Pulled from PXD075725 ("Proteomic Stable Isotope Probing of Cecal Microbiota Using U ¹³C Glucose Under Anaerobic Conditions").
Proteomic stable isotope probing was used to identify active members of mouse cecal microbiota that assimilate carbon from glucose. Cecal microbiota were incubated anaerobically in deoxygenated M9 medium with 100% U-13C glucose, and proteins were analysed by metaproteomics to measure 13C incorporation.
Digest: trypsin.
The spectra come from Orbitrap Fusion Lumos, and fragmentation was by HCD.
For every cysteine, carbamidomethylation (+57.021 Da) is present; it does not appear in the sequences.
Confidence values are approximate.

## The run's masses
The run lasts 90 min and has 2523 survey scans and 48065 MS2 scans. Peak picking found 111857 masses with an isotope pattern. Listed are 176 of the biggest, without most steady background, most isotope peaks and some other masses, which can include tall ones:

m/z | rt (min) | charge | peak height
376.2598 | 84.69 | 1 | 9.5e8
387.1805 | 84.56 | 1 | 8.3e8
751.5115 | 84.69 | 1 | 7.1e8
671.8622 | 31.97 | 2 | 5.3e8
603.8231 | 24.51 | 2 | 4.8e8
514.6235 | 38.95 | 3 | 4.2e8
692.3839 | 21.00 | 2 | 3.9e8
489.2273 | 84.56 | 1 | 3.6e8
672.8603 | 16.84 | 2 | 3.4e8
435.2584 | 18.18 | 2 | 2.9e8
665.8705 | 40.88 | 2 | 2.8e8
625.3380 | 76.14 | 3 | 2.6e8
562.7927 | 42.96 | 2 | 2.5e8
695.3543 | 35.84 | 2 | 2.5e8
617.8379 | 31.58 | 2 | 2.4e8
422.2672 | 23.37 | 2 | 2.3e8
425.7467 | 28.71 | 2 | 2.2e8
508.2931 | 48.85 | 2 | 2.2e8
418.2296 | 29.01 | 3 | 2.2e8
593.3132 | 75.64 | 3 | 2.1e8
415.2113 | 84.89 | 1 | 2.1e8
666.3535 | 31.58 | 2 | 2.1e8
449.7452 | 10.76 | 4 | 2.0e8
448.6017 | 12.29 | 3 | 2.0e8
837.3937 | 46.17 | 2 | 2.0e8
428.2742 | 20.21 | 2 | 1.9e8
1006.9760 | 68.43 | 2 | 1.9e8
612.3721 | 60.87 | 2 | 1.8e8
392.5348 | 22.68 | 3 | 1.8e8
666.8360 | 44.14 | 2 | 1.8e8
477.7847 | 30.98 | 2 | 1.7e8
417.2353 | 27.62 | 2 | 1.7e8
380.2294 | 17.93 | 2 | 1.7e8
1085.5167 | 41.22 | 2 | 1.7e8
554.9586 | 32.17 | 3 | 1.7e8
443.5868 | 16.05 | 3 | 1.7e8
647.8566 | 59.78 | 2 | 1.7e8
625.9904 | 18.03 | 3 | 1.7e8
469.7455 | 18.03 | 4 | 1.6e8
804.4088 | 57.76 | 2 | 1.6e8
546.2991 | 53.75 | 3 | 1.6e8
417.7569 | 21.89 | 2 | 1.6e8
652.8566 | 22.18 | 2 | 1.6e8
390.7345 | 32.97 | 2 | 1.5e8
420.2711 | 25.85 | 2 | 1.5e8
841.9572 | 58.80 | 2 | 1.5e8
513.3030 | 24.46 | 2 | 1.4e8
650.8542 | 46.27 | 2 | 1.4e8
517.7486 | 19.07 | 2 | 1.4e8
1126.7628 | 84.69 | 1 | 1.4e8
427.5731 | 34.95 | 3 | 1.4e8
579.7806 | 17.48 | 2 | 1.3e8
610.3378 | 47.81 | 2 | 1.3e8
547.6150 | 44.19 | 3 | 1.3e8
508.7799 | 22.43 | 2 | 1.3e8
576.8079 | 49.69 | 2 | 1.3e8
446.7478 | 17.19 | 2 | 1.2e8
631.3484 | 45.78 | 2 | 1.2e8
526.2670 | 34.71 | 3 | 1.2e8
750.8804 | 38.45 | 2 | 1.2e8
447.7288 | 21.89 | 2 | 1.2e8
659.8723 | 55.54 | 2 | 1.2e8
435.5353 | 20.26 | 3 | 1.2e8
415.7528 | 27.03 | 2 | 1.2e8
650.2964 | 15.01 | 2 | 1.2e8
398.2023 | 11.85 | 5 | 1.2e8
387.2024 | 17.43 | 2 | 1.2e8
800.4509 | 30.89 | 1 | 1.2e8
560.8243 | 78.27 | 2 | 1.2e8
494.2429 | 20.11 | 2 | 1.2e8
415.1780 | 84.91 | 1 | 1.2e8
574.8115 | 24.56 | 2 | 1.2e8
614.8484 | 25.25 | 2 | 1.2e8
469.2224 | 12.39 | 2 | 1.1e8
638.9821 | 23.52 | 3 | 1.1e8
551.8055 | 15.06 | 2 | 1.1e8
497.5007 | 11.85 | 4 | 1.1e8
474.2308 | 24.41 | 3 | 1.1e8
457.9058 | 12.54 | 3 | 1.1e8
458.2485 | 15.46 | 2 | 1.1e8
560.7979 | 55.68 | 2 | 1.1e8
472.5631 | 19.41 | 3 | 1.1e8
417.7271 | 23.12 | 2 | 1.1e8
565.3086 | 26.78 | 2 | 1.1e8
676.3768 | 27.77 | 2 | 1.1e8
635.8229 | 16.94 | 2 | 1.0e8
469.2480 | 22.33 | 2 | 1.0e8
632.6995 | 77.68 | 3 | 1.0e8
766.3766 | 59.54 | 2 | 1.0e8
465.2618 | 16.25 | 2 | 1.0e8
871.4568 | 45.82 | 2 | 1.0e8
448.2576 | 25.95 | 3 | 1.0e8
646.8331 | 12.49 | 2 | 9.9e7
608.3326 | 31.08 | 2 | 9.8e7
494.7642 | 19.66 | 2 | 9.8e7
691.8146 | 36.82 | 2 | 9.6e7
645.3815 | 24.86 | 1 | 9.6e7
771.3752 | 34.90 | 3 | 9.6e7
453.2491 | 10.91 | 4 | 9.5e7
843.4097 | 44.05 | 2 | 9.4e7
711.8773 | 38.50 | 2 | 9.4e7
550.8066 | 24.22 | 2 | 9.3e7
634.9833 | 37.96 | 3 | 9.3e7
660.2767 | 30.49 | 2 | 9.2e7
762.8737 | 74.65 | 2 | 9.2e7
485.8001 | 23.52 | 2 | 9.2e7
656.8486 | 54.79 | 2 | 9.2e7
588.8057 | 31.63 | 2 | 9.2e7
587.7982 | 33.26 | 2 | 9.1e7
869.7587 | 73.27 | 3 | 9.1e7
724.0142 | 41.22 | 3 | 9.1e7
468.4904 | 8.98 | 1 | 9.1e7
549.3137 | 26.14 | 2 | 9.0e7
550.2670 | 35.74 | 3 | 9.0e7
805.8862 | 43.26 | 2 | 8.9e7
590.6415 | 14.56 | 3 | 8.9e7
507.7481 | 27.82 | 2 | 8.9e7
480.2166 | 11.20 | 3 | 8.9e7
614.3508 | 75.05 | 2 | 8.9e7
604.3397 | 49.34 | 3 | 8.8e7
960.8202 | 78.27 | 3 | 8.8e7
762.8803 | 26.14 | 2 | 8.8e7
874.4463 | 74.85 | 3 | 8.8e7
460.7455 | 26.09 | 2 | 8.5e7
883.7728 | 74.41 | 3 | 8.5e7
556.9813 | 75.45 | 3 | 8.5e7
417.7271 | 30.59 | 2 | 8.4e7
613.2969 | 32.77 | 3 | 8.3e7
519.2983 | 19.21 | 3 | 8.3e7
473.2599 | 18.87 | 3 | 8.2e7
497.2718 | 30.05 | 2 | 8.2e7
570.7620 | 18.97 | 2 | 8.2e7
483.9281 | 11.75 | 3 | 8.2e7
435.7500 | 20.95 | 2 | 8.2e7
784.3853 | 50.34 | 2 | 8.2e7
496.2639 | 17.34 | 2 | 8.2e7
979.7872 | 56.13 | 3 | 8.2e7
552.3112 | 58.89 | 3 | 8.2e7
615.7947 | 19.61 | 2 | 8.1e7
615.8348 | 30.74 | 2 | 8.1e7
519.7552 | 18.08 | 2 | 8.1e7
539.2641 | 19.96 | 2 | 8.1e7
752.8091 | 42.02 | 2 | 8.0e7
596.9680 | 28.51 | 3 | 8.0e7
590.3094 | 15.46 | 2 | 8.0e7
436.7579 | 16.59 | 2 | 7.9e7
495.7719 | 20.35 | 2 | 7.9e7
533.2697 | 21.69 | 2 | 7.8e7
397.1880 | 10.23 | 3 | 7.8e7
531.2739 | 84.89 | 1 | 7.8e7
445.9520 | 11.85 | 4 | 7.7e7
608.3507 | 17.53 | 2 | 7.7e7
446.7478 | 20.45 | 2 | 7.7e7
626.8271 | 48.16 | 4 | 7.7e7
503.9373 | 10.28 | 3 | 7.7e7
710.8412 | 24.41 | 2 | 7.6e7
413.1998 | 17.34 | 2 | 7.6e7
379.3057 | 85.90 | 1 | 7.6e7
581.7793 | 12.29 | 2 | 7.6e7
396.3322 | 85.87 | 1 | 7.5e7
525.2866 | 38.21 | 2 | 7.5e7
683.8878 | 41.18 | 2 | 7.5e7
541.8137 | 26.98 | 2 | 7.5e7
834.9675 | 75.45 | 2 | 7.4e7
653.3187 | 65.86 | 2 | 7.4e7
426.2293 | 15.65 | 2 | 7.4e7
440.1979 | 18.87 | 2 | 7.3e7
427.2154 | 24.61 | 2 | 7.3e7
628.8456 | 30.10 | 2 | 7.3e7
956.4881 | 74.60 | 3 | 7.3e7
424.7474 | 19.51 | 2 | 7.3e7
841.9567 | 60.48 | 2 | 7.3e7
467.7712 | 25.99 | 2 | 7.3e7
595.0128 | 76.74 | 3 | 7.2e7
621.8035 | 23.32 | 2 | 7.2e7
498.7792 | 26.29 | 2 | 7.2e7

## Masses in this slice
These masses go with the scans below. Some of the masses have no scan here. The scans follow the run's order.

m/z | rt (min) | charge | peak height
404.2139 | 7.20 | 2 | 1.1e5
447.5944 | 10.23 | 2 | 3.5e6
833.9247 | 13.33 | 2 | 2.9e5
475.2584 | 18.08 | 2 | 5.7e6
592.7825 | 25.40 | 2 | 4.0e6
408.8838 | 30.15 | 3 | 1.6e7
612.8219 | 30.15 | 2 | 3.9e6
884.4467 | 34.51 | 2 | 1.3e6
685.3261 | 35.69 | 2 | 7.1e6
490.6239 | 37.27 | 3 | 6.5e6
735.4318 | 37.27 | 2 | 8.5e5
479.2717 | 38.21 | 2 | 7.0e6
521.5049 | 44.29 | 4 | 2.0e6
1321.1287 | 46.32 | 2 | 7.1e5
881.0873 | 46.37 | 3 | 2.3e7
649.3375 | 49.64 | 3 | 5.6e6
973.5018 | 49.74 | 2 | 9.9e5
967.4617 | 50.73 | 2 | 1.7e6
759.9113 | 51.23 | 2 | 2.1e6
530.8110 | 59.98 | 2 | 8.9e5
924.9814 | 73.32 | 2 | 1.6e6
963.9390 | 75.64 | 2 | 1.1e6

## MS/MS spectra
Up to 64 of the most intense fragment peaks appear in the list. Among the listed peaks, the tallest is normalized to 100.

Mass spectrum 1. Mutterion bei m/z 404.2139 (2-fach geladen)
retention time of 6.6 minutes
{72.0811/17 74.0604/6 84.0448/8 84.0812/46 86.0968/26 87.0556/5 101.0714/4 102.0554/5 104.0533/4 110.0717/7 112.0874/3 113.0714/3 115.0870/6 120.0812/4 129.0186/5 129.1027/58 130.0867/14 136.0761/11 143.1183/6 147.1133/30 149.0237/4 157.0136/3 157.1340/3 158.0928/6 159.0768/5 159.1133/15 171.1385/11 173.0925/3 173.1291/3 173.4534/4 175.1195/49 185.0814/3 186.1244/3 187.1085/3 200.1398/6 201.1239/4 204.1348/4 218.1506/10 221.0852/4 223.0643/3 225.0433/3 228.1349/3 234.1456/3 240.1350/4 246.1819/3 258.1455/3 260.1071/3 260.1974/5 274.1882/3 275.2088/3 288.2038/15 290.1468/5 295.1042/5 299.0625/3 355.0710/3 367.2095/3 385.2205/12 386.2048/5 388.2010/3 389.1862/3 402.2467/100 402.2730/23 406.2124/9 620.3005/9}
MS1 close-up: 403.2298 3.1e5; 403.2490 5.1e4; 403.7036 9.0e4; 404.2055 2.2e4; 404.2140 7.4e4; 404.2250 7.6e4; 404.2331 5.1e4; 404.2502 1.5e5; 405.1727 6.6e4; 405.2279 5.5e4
Best candidate: none found

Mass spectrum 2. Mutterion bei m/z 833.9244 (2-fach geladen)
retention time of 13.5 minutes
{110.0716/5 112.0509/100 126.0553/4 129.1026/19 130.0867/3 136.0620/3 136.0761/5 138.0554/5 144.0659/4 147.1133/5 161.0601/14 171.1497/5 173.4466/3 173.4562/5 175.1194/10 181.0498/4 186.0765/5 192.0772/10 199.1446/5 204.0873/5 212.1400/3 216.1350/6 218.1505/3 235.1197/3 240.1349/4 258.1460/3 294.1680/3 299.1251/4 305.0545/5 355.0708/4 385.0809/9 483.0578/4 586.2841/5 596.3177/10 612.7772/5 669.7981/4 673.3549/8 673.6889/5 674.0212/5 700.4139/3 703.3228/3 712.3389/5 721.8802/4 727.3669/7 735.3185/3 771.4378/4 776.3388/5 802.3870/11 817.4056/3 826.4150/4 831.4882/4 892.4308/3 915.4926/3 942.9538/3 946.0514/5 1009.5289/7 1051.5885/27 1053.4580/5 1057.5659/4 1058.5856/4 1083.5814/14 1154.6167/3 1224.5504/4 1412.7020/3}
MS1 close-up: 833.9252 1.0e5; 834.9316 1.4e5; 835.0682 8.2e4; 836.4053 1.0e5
Best candidate: unknown

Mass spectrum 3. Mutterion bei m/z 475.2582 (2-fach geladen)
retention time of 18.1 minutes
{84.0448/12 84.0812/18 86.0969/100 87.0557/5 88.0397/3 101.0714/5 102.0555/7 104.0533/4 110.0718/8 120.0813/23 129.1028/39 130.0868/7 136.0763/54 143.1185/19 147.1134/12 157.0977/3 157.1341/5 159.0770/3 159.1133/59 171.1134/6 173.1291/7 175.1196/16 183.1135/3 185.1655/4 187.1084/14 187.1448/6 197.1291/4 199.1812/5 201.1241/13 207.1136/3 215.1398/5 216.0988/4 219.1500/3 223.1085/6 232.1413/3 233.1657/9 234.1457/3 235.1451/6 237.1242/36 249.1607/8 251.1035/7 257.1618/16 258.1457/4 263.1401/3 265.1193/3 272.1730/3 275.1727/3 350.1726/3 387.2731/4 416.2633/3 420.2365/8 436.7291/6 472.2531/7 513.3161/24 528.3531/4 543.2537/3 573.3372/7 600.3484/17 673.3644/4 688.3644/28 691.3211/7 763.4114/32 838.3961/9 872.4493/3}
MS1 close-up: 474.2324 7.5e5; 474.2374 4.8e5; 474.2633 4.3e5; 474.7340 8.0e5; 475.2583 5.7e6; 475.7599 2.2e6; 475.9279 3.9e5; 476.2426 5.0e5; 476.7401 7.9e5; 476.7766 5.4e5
Best candidate: SVYSPGALR (confidence 0.98)
Ions assigned:
* 86.0969 = imm. L/I
* 159.1133 = a2
* 136.0763 = imm. Y
* 763.4114 = y7
* 513.3161 = y5
* 600.3484 = y6
* 257.1618 = y5++
* 175.1196 = y1
* 187.1084 = b2
* 251.1035 = internal YS
* 223.1085 = internal YS-CO
* 235.1451 = internal VY-CO
* 263.1401 = internal VY
* 350.1726 = b3
* 416.2633 = y4

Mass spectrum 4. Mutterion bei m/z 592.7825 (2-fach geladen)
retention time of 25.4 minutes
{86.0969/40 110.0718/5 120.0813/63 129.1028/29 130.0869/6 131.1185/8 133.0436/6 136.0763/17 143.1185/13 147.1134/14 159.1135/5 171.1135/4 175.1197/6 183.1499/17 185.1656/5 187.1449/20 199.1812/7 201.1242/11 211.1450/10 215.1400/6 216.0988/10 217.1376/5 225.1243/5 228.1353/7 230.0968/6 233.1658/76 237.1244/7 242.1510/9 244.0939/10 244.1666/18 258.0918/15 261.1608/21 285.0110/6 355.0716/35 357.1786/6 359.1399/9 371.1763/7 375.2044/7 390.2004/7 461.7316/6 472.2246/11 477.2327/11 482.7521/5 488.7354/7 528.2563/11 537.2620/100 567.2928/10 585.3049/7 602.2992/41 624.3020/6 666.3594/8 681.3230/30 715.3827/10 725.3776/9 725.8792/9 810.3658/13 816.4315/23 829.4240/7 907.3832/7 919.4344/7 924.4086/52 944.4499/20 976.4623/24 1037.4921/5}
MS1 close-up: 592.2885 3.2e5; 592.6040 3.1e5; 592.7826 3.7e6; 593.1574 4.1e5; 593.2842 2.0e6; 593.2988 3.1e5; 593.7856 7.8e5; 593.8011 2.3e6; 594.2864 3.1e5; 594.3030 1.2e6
Best candidate: FLNEGFSGGEK (confidence 0.99)
Ions assigned:
* 233.1658 = a2
* 120.0813 = imm. F
* 924.4086 = y9
* 86.0969 = imm. L/I
* 681.3230 = y7
* 129.1028 = y1-H2O
* 261.1608 = b2
* 147.1134 = y1
* 810.3658 = y8
* 477.2327 = y5
* 244.0939 = internal GGE
* 907.3832 = y9-NH3
* 390.2004 = y4
* 375.2044 = b3
* 130.0869 = y1-NH3
* 624.3020 = y6
* 357.1786 = internal LNE
* 1037.4921 = y10

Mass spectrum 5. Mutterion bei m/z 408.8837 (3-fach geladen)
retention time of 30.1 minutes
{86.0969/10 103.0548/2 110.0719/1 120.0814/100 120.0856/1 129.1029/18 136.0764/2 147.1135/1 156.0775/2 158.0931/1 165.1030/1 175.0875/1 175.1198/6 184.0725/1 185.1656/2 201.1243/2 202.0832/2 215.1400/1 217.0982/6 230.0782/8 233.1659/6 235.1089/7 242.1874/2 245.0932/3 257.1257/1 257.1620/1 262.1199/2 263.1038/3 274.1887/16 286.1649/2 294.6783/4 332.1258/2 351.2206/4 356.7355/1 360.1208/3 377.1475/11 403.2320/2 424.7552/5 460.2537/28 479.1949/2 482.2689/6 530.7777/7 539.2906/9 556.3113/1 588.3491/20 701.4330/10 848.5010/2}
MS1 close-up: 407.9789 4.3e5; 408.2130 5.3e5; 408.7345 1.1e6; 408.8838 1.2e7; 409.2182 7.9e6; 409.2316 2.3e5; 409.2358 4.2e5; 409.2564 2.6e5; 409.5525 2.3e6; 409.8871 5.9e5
Best candidate: FNDFLKGEVR (confidence 0.99)
Ions assigned:
* 120.0814 = imm. F
* 460.2537 = y4
* 588.3491 = y5
* 274.1887 = y2
* 377.1475 = b3
* 86.0969 = imm. L/I
* 701.4330 = y6
* 539.2906 = y9++
* 230.0782 = internal ND
* 530.7777 = y9-NH3++
* 235.1089 = internal DF-CO
* 175.1198 = y1
* 482.2689 = y8++
* 424.7552 = y7++
* 294.6783 = y5++
* 351.2206 = y6++
* 263.1038 = internal DF
* 360.1208 = b3-NH3
* 245.0932 = b2-NH3
* 848.5010 = y7
* 262.1199 = b2
* 286.1649 = y5-NH3++
* 242.1874 = internal LK
* 202.0832 = internal ND-CO
* 403.2320 = y3
* 257.1620 = y2-NH3
* 158.0931 = y1-NH3

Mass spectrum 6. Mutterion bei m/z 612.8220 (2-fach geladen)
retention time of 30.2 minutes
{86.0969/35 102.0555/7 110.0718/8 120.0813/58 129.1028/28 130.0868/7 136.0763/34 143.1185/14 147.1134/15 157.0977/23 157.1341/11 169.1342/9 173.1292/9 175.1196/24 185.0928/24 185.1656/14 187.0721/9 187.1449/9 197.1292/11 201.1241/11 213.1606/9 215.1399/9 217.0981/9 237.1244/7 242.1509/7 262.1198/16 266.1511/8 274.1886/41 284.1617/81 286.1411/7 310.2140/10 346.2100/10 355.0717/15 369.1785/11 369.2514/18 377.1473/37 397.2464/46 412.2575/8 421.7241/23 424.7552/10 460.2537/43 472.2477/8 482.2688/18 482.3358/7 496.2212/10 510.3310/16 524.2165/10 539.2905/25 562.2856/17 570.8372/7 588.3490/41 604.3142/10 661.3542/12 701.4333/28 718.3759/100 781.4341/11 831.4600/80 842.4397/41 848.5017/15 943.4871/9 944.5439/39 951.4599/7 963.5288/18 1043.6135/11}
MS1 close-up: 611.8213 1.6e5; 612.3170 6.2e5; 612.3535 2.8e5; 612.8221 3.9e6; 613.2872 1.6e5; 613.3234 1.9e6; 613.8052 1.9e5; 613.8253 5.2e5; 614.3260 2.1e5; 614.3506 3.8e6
The same neutral mass as scan 5, at another charge and at about the same time. Recurring here: scan 5's y2, y4, y5, y6, y7, y7++, y8++ and y9++.
Best candidate: FNDFLKGEVR (confidence 0.99)
Ions assigned:
* 120.0813 = imm. F
* 460.2537 = y4
* 588.3490 = y5
* 274.1886 = y2
* 377.1473 = b3
* 86.0969 = imm. L/I
* 701.4333 = y6
* 539.2905 = y9++
* 175.1196 = y1
* 963.5288 = y8
* 482.2688 = y8++
* 262.1198 = b2
* 848.5017 = y7
* 604.3142 = precursor-NH3++
* 496.2212 = a4
* 424.7552 = y7++
* 524.2165 = b4
* 286.1411 = internal GEV
* 951.4599 = b8
* 102.0555 = imm. E

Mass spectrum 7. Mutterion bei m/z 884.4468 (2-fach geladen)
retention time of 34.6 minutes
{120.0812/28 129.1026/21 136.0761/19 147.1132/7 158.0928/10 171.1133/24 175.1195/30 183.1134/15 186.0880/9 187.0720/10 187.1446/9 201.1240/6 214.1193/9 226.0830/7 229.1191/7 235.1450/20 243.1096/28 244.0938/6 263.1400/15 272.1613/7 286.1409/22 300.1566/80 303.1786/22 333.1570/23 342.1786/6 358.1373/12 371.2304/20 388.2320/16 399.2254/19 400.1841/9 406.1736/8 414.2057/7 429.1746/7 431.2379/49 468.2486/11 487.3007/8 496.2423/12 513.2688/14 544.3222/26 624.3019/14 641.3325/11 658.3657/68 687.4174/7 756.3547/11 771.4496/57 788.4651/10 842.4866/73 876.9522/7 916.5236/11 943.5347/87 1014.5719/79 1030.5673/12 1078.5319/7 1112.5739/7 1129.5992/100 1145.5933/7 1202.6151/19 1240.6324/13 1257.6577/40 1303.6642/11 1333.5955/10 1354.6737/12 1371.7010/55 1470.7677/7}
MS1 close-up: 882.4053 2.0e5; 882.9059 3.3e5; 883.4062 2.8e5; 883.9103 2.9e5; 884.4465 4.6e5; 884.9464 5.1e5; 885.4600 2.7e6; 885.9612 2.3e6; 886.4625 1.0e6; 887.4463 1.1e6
Best candidate: unidentified

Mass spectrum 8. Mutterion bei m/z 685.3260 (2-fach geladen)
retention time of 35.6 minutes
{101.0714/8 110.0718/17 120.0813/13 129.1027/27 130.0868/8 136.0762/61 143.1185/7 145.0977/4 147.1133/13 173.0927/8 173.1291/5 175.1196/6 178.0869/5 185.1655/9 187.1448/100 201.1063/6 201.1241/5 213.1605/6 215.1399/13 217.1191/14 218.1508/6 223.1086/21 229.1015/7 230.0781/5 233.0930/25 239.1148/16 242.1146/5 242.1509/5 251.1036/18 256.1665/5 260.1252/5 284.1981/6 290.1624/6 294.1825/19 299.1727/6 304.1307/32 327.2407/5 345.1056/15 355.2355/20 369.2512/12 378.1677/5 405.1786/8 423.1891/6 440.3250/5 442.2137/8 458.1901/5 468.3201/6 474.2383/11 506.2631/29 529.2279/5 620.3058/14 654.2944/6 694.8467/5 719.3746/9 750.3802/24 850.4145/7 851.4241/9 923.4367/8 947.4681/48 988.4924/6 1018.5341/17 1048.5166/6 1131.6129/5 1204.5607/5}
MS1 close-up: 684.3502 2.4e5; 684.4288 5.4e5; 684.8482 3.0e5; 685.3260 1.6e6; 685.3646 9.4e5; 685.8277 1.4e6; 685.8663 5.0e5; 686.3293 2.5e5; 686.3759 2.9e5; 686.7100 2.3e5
Best candidate: YSATPMVNPDFK (confidence 0.99)
Ions assigned:
* 136.0762 = imm. Y
* 947.4681 = y8
* 304.1307 = b3-H2O
* 506.2631 = y4
* 129.1027 = y1-H2O
* 233.0930 = b2-H2O
* 223.1086 = a2
* 294.1825 = y2
* 251.1036 = b2
* 620.3058 = y5
* 147.1133 = y1
* 120.0813 = imm. F
* 474.2383 = y8++
* 719.3746 = y6
* 173.0927 = internal AT
* 442.2137 = internal PMVN
* 405.1786 = b4-H2O
* 130.0868 = y1-NH3
* 850.4145 = y7
* 229.1015 = internal PM
* 654.2944 = internal PMVNPD
* 423.1891 = b4
* 201.1063 = internal PM-CO
* 1048.5166 = y9
* 260.1252 = internal SAT
* 242.1146 = internal SAT-H2O
* 145.0977 = internal AT-CO

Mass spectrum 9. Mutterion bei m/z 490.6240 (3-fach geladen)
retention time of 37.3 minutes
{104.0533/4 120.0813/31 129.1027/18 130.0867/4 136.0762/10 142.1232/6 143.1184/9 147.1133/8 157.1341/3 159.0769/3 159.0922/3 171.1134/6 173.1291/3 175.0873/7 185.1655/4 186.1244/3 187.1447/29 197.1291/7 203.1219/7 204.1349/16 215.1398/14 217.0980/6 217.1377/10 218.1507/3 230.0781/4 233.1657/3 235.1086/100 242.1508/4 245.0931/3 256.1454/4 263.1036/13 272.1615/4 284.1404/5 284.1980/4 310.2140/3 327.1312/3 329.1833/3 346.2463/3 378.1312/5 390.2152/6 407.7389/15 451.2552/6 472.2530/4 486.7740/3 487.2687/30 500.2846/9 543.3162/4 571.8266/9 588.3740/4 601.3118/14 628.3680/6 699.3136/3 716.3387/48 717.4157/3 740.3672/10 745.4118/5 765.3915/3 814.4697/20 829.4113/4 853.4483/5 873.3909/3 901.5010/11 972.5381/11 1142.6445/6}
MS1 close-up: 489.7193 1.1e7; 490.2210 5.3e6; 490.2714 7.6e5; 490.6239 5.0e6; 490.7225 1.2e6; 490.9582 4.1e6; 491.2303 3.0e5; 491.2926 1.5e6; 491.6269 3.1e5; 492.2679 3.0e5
Best candidate: ITIGLASPEEIKAK (confidence 0.99)
Ions assigned:
* 187.1447 = a2
* 814.4697 = y7
* 129.1027 = y1-H2O
* 407.7389 = y7++
* 215.1398 = b2
* 972.5381 = y9
* 901.5010 = y8
* 571.8266 = y11++
* 147.1133 = y1
* 197.1291 = b2-H2O
* 451.2552 = y8++
* 1142.6445 = y11
* 628.3680 = y12++
* 130.0867 = y1-NH3
* 272.1615 = internal TIG
* 242.1508 = internal GLA
* 543.3162 = y10++
* 588.3740 = y5
* 284.1980 = internal IGL
* 329.1833 = internal GLAS
* 346.2463 = y3
* 717.4157 = y6
* 486.7740 = y9++
* 310.2140 = b3-H2O
* 218.1507 = y2
Probably co-isolated: DFDNPWGK (2+), giving y2 204.1349, b2 263.1036, b3 378.1312, y3 390.2152, y4 487.2687, y5 601.3118, y6 716.3387

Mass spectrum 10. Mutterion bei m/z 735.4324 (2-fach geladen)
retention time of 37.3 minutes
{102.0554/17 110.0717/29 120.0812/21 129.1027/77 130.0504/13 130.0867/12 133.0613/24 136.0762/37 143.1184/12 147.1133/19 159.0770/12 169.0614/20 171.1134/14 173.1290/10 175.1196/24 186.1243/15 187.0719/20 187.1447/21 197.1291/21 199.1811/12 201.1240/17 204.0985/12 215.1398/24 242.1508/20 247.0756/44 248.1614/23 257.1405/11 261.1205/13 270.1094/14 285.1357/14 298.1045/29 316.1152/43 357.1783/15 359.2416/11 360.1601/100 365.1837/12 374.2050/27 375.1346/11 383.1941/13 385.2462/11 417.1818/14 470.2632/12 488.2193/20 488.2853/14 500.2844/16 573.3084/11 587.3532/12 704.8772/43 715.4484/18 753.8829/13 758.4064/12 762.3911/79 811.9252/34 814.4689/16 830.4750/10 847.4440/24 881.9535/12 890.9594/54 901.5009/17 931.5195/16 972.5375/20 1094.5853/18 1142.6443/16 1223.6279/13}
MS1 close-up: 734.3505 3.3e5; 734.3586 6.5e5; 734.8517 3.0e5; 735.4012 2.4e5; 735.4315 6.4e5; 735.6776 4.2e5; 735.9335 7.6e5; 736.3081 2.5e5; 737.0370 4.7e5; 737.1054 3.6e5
The same neutral mass as scan 9, in a different charge state and at about the same time. Shared peaks include that scan's b2, y1, y7, y8, y9 and y11.
Best candidate: ITIGLASPEEIKAK (confidence 0.90)
Ions assigned:
* 129.1027 = y1-H2O
* 215.1398 = b2
* 197.1291 = b2-H2O
* 187.1447 = a2
* 972.5375 = y9
* 147.1133 = y1
* 901.5009 = y8
* 201.1240 = y2-NH3
* 102.0554 = imm. E
* 814.4689 = y7
* 1142.6443 = y11
* 130.0867 = y1-NH3
* 385.2462 = b4

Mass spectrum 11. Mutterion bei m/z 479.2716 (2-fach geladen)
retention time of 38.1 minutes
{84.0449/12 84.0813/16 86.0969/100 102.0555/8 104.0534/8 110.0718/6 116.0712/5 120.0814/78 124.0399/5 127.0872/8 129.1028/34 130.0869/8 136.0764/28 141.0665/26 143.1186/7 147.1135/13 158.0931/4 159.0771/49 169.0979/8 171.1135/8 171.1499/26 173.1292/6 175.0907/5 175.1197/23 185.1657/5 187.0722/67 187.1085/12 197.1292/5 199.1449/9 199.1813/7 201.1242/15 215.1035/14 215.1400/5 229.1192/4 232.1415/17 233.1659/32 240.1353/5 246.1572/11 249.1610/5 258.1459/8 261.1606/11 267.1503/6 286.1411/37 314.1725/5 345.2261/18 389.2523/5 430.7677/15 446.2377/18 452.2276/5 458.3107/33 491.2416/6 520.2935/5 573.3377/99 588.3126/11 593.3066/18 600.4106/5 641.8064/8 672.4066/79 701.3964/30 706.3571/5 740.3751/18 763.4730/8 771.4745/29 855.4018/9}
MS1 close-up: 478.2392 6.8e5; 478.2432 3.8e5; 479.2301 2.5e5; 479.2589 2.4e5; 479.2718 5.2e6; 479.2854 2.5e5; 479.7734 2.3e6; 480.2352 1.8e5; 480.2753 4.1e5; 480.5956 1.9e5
Best candidate: GEVVDILGR (confidence 0.99)
Ions assigned:
* 86.0969 = imm. L/I
* 573.3377 = y5
* 672.4066 = y6
* 187.0722 = b2
* 159.0771 = a2
* 286.1411 = b3
* 458.3107 = y4
* 771.4745 = y7
* 171.1499 = internal VV-CO
* 175.1197 = y1
* 345.2261 = y3
* 232.1415 = y2
* 201.1242 = internal EV-CO
* 215.1035 = internal VD
* 84.0449 = imm. E-H2O
* 187.1085 = internal VD-CO
* 199.1449 = internal VV
* 102.0555 = imm. E
* 258.1459 = a3
* 171.1135 = internal LG
* 143.1186 = internal LG-CO
* 314.1725 = internal VVD
* 229.1192 = internal EV
* 158.0931 = y1-NH3

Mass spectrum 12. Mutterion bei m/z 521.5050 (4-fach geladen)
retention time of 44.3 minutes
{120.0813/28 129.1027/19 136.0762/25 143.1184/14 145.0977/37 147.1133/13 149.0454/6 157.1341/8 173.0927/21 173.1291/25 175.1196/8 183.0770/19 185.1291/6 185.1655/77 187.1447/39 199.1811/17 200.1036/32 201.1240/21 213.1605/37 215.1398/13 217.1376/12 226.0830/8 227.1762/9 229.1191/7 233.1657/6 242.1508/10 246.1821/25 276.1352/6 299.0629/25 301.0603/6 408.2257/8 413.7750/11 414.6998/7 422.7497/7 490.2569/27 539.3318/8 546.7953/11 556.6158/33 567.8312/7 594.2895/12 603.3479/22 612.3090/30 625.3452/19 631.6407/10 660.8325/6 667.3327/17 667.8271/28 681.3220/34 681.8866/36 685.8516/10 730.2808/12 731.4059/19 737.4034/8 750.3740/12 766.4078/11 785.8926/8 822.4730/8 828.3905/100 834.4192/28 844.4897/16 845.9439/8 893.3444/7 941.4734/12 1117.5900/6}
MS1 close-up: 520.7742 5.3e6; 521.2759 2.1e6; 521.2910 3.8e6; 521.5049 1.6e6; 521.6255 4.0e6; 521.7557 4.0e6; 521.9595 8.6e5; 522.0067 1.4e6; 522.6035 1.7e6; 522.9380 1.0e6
Best candidate: TAENPAEFIKEKEEEYR (confidence 0.90)
Ions assigned:
* 145.0977 = a2
* 556.6158 = y13+++
* 834.4192 = y13++
* 120.0813 = imm. F
* 136.0762 = imm. Y
* 173.0927 = b2
* 750.3740 = y11++
* 685.8516 = y10++
* 785.8926 = y12++
* 175.1196 = y1
Probably co-isolated: VLFSADGFGK (2+), giving y1 147.1133, b2 213.1605, y4 408.2257, y6 594.2895, y7 681.3220, y8 828.3905, y9 941.4734

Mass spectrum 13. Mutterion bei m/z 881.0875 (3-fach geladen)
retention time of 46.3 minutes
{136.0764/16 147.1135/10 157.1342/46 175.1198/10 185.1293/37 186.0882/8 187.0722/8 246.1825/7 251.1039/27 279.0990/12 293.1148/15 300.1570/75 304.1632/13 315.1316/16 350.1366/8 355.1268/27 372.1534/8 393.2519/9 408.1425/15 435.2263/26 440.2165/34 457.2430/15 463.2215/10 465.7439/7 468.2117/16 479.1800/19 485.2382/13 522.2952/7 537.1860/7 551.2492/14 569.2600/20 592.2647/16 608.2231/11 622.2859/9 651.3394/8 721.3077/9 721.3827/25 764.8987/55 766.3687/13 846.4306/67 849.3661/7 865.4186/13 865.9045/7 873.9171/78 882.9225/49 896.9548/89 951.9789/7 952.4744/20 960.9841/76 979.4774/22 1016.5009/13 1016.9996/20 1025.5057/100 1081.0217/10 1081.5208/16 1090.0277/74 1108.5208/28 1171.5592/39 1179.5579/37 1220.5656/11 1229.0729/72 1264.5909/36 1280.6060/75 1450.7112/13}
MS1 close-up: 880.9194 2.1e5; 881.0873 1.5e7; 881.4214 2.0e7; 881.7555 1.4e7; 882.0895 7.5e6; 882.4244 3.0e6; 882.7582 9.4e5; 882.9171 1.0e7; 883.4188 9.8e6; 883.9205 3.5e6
Best candidate: IADYEEQTYSGQNLVNQVREER (confidence 0.99)
Ions assigned:
* 1025.5057 = y17++
* 896.9548 = y15++
* 960.9841 = y16++
* 300.1570 = b3
* 1090.0277 = y18++
* 1229.0729 = y20++
* 846.4306 = y14++
* 764.8987 = y13++
* 157.1342 = a2
* 1171.5592 = y19++
* 185.1293 = b2
* 1264.5909 = y21++
* 251.1039 = internal YS
* 435.2263 = a4
* 721.3827 = y12++
* 952.4744 = y16-NH3++
* 1016.9996 = y17-NH3++
* 479.1800 = internal ADYE
* 136.0764 = imm. Y
* 1081.5208 = y18-NH3++
* 592.2647 = b5
* 408.1425 = internal DYE
* 293.1148 = internal YE
* 1016.5009 = y17-H2O++
* 304.1632 = y2
* 279.0990 = internal DY
* 1220.5656 = y20-NH3++
* 1081.0217 = y18-H2O++
* 463.2215 = b4
* 175.1198 = y1
* 721.3077 = b6
* 187.0722 = internal AD
* 350.1366 = internal ADY
* 186.0882 = internal GQ
* 465.7439 = y7++
* 951.9789 = y16-H2O++
* 849.3661 = b7
* 537.1860 = internal DYEE

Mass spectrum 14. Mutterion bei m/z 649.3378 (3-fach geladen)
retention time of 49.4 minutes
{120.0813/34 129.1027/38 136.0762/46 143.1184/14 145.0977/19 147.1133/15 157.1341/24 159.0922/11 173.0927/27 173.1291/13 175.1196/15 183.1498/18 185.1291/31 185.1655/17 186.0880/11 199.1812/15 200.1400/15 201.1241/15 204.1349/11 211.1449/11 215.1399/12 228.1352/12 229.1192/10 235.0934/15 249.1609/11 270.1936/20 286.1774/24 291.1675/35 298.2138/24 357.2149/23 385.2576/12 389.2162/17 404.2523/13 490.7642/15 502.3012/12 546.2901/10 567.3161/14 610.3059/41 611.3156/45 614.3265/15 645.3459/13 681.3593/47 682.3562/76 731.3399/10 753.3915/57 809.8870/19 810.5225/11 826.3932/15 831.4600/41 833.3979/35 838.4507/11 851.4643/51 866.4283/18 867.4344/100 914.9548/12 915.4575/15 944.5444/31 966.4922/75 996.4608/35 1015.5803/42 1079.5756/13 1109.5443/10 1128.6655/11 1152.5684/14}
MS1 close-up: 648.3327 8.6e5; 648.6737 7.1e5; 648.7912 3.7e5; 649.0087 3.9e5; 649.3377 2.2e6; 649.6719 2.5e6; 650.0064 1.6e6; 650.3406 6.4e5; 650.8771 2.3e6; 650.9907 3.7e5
Best candidate: RIPEDAANLDGINYLSGK (confidence 0.99)
Ions assigned:
* 867.4344 = b8
* 682.3562 = b6
* 966.4922 = y9
* 753.3915 = b7
* 851.4643 = y8
* 681.3593 = y6
* 136.0762 = imm. Y
* 611.3156 = b5
* 129.1027 = y1-H2O
* 291.1675 = y3
* 270.1936 = b2
* 183.1498 = internal IP-CO
* 389.2162 = y7-NH3++
* 201.1241 = internal LS
* 200.1400 = internal NL-CO
* 175.1196 = b3-H2O++
* 147.1133 = y1
* 490.7642 = b9++
* 1152.5684 = b11
* 567.3161 = y5
* 173.1291 = internal LS-CO
* 404.2523 = y4
* 1079.5756 = y10
* 228.1352 = internal NL
* 211.1449 = internal IP
* 204.1349 = y2
* 186.0880 = internal AN
* 229.1192 = internal LD

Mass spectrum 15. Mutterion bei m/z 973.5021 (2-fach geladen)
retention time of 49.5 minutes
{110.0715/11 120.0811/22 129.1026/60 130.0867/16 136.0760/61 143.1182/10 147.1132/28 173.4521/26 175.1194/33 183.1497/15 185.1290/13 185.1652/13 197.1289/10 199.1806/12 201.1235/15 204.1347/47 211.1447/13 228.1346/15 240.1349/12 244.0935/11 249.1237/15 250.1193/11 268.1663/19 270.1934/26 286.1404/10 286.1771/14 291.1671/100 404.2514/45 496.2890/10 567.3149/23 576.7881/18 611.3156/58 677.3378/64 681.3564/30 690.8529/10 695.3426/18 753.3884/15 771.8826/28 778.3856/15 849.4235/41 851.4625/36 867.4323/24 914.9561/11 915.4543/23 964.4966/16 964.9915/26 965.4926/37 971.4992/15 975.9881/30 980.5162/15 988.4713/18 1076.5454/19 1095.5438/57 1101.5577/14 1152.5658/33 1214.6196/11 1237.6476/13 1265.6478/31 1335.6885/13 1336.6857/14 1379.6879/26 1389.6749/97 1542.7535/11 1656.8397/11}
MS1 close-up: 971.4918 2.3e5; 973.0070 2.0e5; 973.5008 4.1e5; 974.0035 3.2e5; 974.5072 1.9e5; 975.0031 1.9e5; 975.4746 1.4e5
The same neutral mass as scan 14, at another charge and at about the same time. The peaks in common include that scan's b11, y1, y2, y3, y4, y5, y6 and y8.
Best candidate: RIPEDAANLDGINYLSGK (confidence 0.99)
Ions assigned:
* 291.1671 = y3
* 136.0760 = imm. Y
* 129.1026 = y1-H2O
* 611.3156 = b5
* 1095.5438 = b10
* 204.1347 = y2
* 404.2514 = y4
* 849.4235 = b8-H2O
* 965.4926 = precursor-NH3++ iso1
* 851.4625 = y8
* 1152.5658 = b11
* 1265.6478 = b12
* 681.3564 = y6
* 147.1132 = y1
* 771.8826 = b14++
* 270.1934 = b2
* 964.9915 = precursor-NH3++
* 1379.6879 = b13
* 867.4323 = b8
* 567.3149 = y5
* 576.7881 = b11++
* 130.0867 = y1-NH3
* 964.4966 = precursor-H2O++
* 183.1497 = internal IP-CO
* 753.3884 = b7
* 201.1235 = internal LS
* 980.5162 = b9
* 228.1346 = internal NL
* 1336.6857 = y13 iso1
* 211.1447 = internal IP
* 1237.6476 = a12
* 1335.6885 = y13
* 1542.7535 = b14
* 496.2890 = b4
* 286.1404 = internal LDG

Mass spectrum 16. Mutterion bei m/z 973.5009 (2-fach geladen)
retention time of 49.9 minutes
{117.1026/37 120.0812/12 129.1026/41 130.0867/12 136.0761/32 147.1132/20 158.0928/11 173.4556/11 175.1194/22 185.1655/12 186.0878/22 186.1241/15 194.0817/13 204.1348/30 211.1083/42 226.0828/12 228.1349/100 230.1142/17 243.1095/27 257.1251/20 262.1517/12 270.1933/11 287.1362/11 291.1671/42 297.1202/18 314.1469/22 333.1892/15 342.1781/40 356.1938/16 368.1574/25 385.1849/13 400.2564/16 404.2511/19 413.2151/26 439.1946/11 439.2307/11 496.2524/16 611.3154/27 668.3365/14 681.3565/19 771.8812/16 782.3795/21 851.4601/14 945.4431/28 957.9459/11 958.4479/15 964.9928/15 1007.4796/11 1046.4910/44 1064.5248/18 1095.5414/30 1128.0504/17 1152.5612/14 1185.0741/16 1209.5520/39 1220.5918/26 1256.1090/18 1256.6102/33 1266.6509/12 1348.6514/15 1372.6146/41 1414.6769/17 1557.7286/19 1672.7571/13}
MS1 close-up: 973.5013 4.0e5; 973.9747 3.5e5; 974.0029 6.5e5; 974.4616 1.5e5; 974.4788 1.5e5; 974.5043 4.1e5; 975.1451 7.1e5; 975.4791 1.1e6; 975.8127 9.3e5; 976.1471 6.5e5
The same precursor as scan 15 and at about the same time. The peaks in common include that scan's b11, b14++, y1, y2, y3, y4, y6 and y8.
Best candidate: RIPEDAANLDGINYLSGK (confidence 0.99)
Ions assigned:
* 291.1671 = y3
* 129.1026 = y1-H2O
* 136.0761 = imm. Y
* 204.1348 = y2
* 1095.5414 = b10
* 611.3154 = b5
* 257.1251 = internal AAN
* 147.1132 = y1
* 404.2511 = y4
* 681.3565 = y6
* 771.8812 = b14++
* 186.1241 = y2-H2O
* 964.9928 = precursor-NH3++
* 1152.5612 = b11
* 851.4601 = y8
* 130.0867 = y1-NH3
* 270.1933 = b2

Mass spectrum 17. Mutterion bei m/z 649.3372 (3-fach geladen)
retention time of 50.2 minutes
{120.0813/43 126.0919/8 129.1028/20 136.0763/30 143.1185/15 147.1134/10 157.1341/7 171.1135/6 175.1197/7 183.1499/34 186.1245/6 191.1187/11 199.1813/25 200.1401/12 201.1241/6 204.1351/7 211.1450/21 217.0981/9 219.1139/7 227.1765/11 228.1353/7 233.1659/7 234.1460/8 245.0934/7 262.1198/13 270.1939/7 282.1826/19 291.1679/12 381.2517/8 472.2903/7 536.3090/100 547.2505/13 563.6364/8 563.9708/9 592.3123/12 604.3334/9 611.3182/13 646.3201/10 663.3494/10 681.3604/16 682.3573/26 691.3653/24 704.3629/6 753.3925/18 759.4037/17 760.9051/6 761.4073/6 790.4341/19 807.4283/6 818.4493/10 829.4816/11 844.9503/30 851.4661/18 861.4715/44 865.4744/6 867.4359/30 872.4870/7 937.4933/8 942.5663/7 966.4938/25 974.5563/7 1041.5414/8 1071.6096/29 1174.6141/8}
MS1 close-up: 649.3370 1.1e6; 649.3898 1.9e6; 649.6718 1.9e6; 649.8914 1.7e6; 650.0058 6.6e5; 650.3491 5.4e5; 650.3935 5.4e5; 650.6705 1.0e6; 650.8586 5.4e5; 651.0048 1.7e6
Same neutral mass as scan 15, at another charge. Shared peaks include that scan's b5, b7, b8, y1, y2, y3, y6 and y8.
Best candidate: RIPEDAANLDGINYLSGK (confidence 0.99)
Ions assigned:
* 867.4359 = b8
* 136.0763 = imm. Y
* 682.3573 = b6
* 966.4938 = y9
* 129.1028 = y1-H2O
* 851.4661 = y8
* 753.3925 = b7
* 681.3604 = y6
* 611.3182 = b5
* 291.1679 = y3
* 147.1134 = y1
* 663.3494 = y6-H2O
* 175.1197 = b3-H2O++
* 270.1939 = b2
* 204.1351 = y2
* 186.1245 = y2-H2O

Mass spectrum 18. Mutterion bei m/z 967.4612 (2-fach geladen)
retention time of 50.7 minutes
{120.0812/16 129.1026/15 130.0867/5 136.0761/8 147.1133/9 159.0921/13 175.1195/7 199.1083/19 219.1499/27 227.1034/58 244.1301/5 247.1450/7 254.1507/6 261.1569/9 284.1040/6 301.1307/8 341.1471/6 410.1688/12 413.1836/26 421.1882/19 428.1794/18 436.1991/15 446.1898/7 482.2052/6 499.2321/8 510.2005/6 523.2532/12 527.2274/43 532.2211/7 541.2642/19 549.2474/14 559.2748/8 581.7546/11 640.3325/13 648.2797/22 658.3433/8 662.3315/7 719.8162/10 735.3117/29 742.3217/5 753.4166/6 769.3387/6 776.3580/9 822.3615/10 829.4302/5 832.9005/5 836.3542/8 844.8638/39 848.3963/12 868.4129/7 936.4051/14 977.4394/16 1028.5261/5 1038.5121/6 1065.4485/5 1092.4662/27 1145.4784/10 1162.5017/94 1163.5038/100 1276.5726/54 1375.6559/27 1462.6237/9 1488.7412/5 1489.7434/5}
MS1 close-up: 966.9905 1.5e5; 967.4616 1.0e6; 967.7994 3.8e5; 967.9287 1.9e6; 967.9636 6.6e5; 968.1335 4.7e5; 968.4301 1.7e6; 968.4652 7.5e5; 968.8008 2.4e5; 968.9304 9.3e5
Best candidate: TADGTIVLADEISPDTCR (confidence 0.99)
Ions assigned:
* 1163.5038 = y10
* 735.3117 = y6
* 1092.4662 = y9
* 1375.6559 = y12
* 648.2797 = y5
* 541.2642 = b6-H2O
* 428.1794 = b5-H2O
* 977.4394 = y8
* 436.1991 = y3
* 640.3325 = b7-H2O
* 848.3963 = y7
* 559.2748 = b6
* 658.3433 = b7
* 175.1195 = y1
* 446.1898 = b5
* 753.4166 = b8-H2O
* 1489.7434 = y13 iso1
* 1488.7412 = y13

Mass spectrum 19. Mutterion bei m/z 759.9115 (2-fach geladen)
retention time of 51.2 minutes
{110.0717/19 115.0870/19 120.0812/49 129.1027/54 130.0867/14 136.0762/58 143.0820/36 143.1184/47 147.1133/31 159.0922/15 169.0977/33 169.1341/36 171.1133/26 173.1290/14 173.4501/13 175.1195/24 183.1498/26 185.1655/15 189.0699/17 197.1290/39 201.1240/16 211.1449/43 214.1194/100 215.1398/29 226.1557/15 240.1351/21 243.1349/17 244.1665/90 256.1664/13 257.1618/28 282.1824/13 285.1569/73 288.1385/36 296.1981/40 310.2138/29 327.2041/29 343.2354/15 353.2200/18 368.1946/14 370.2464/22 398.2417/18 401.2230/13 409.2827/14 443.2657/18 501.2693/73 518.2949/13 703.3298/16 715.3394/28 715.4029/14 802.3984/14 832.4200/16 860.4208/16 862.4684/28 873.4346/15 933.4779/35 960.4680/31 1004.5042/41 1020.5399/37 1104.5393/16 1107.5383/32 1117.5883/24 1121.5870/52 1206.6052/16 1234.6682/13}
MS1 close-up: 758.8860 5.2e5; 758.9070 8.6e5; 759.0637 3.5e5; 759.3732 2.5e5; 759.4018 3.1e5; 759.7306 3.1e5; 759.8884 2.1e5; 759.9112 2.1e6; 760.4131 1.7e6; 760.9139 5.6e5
Best candidate: MGVILATADTVEAAR as its M+1 isotope (confidence 0.75)
Ions assigned:
* 1004.5042 = y10
* 288.1385 = b3
* 175.1195 = y1
* 1117.5883 = y11
* 189.0699 = b2
* 832.4200 = y8
* 401.2230 = b4

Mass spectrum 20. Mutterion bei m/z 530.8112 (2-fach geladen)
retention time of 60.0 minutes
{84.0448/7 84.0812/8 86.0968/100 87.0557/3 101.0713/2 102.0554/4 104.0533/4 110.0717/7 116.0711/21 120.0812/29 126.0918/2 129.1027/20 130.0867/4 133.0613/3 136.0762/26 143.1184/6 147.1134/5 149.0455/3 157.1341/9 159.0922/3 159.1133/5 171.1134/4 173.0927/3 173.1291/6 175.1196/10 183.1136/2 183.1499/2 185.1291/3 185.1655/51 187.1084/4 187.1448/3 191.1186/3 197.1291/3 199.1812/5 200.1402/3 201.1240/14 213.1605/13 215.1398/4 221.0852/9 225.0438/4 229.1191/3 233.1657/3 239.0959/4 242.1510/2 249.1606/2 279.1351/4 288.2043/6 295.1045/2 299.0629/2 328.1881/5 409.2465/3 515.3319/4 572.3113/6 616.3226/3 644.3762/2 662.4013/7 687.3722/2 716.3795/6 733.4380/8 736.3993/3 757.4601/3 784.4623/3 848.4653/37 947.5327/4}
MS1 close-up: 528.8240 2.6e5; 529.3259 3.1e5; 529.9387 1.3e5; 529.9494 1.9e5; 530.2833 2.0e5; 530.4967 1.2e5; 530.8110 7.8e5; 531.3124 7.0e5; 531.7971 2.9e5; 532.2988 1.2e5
Best candidate: LVDAFNLIR (confidence 0.99)
Ions assigned:
* 86.0968 = imm. L/I
* 185.1655 = a2
* 848.4653 = y7
* 120.0812 = imm. F
* 213.1605 = b2
* 175.1196 = y1
* 733.4380 = y6
* 662.4013 = y5
* 288.2043 = y2
* 328.1881 = b3
* 947.5327 = y8
* 515.3319 = y4
* 87.0557 = imm. N

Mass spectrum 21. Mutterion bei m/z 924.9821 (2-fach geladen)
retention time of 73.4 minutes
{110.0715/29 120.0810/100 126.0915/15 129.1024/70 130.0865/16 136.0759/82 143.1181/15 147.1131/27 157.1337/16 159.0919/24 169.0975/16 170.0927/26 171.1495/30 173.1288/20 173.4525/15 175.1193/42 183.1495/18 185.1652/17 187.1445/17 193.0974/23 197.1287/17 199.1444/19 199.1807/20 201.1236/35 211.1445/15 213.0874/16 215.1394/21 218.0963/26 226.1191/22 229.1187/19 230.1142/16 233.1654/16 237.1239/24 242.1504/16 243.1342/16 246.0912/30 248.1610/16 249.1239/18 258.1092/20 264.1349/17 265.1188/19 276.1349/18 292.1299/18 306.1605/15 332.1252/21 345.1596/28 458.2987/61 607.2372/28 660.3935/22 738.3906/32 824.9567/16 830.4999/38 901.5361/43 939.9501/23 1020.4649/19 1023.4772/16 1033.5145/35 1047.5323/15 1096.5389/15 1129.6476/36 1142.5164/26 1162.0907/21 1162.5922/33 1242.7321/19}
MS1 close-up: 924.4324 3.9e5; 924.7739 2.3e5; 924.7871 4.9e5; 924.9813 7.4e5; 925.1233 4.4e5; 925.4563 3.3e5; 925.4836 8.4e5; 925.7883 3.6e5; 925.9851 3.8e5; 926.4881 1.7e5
Best candidate: DSFQEIDIAGITTPITK (confidence 0.99)
Ions assigned:
* 120.0810 = imm. F
* 129.1024 = y1-H2O
* 458.2987 = y4
* 901.5361 = y9
* 830.4999 = y8
* 1129.6476 = y11
* 607.2372 = b5
* 147.1131 = y1
* 660.3935 = y6
* 332.1252 = b3-H2O
* 1242.7321 = y12
* 130.0865 = y1-NH3
* 242.1504 = internal IAG
* 248.1610 = y2

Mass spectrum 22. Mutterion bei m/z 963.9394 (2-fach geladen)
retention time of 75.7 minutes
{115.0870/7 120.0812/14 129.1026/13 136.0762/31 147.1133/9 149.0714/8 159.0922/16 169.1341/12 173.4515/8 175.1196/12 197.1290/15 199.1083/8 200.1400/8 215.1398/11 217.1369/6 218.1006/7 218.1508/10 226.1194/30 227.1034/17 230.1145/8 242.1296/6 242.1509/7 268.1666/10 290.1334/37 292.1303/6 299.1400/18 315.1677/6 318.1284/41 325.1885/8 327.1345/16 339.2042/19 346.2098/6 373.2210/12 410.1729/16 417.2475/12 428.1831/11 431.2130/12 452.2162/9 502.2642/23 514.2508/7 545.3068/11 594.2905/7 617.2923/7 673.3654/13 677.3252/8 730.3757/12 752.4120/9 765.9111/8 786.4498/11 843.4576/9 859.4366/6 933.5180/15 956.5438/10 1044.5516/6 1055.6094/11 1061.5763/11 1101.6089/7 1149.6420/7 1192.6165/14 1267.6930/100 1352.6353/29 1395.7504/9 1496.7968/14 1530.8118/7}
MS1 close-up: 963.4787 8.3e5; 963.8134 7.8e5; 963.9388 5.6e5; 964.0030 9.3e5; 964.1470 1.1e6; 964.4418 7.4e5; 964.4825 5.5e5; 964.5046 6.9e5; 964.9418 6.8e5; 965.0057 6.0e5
Best candidate: YYTFPEEMNPFLGYR (confidence 0.75)
Ions assigned:
* 136.0762 = imm. Y
* 1352.6353 = y11
* 299.1400 = a2
* 410.1729 = b3-H2O
* 327.1345 = b2
* 120.0812 = imm. F
* 175.1196 = y1
* 428.1831 = b3
* 752.4120 = y6

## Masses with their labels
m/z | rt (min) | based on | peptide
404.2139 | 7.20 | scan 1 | unknown
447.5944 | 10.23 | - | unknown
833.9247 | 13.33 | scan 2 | unknown
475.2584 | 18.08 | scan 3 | SVYSPGALR
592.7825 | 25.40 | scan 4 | FLNEGFSGGEK
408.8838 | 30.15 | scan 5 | FNDFLKGEVR
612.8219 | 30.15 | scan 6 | FNDFLKGEVR
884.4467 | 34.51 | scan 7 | unknown
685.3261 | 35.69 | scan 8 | YSATPMVNPDFK
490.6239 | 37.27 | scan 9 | ITIGLASPEEIKAK
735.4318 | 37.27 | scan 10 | ITIGLASPEEIKAK
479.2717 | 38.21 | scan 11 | GEVVDILGR
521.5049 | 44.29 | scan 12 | TAENPAEFIKEKEEEYR
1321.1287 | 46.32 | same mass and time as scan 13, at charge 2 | IADYEEQTYSGQNLVNQVREER
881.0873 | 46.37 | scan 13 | IADYEEQTYSGQNLVNQVREER
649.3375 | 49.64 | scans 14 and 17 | RIPEDAANLDGINYLSGK
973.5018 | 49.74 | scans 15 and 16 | RIPEDAANLDGINYLSGK
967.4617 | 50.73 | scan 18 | TADGTIVLADEISPDTCR
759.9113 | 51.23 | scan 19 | MGVILATADTVEAAR as its M+1 isotope (uncertain)
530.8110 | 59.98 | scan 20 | LVDAFNLIR
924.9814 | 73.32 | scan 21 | DSFQEIDIAGITTPITK
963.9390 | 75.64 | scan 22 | YYTFPEEMNPFLGYR (uncertain)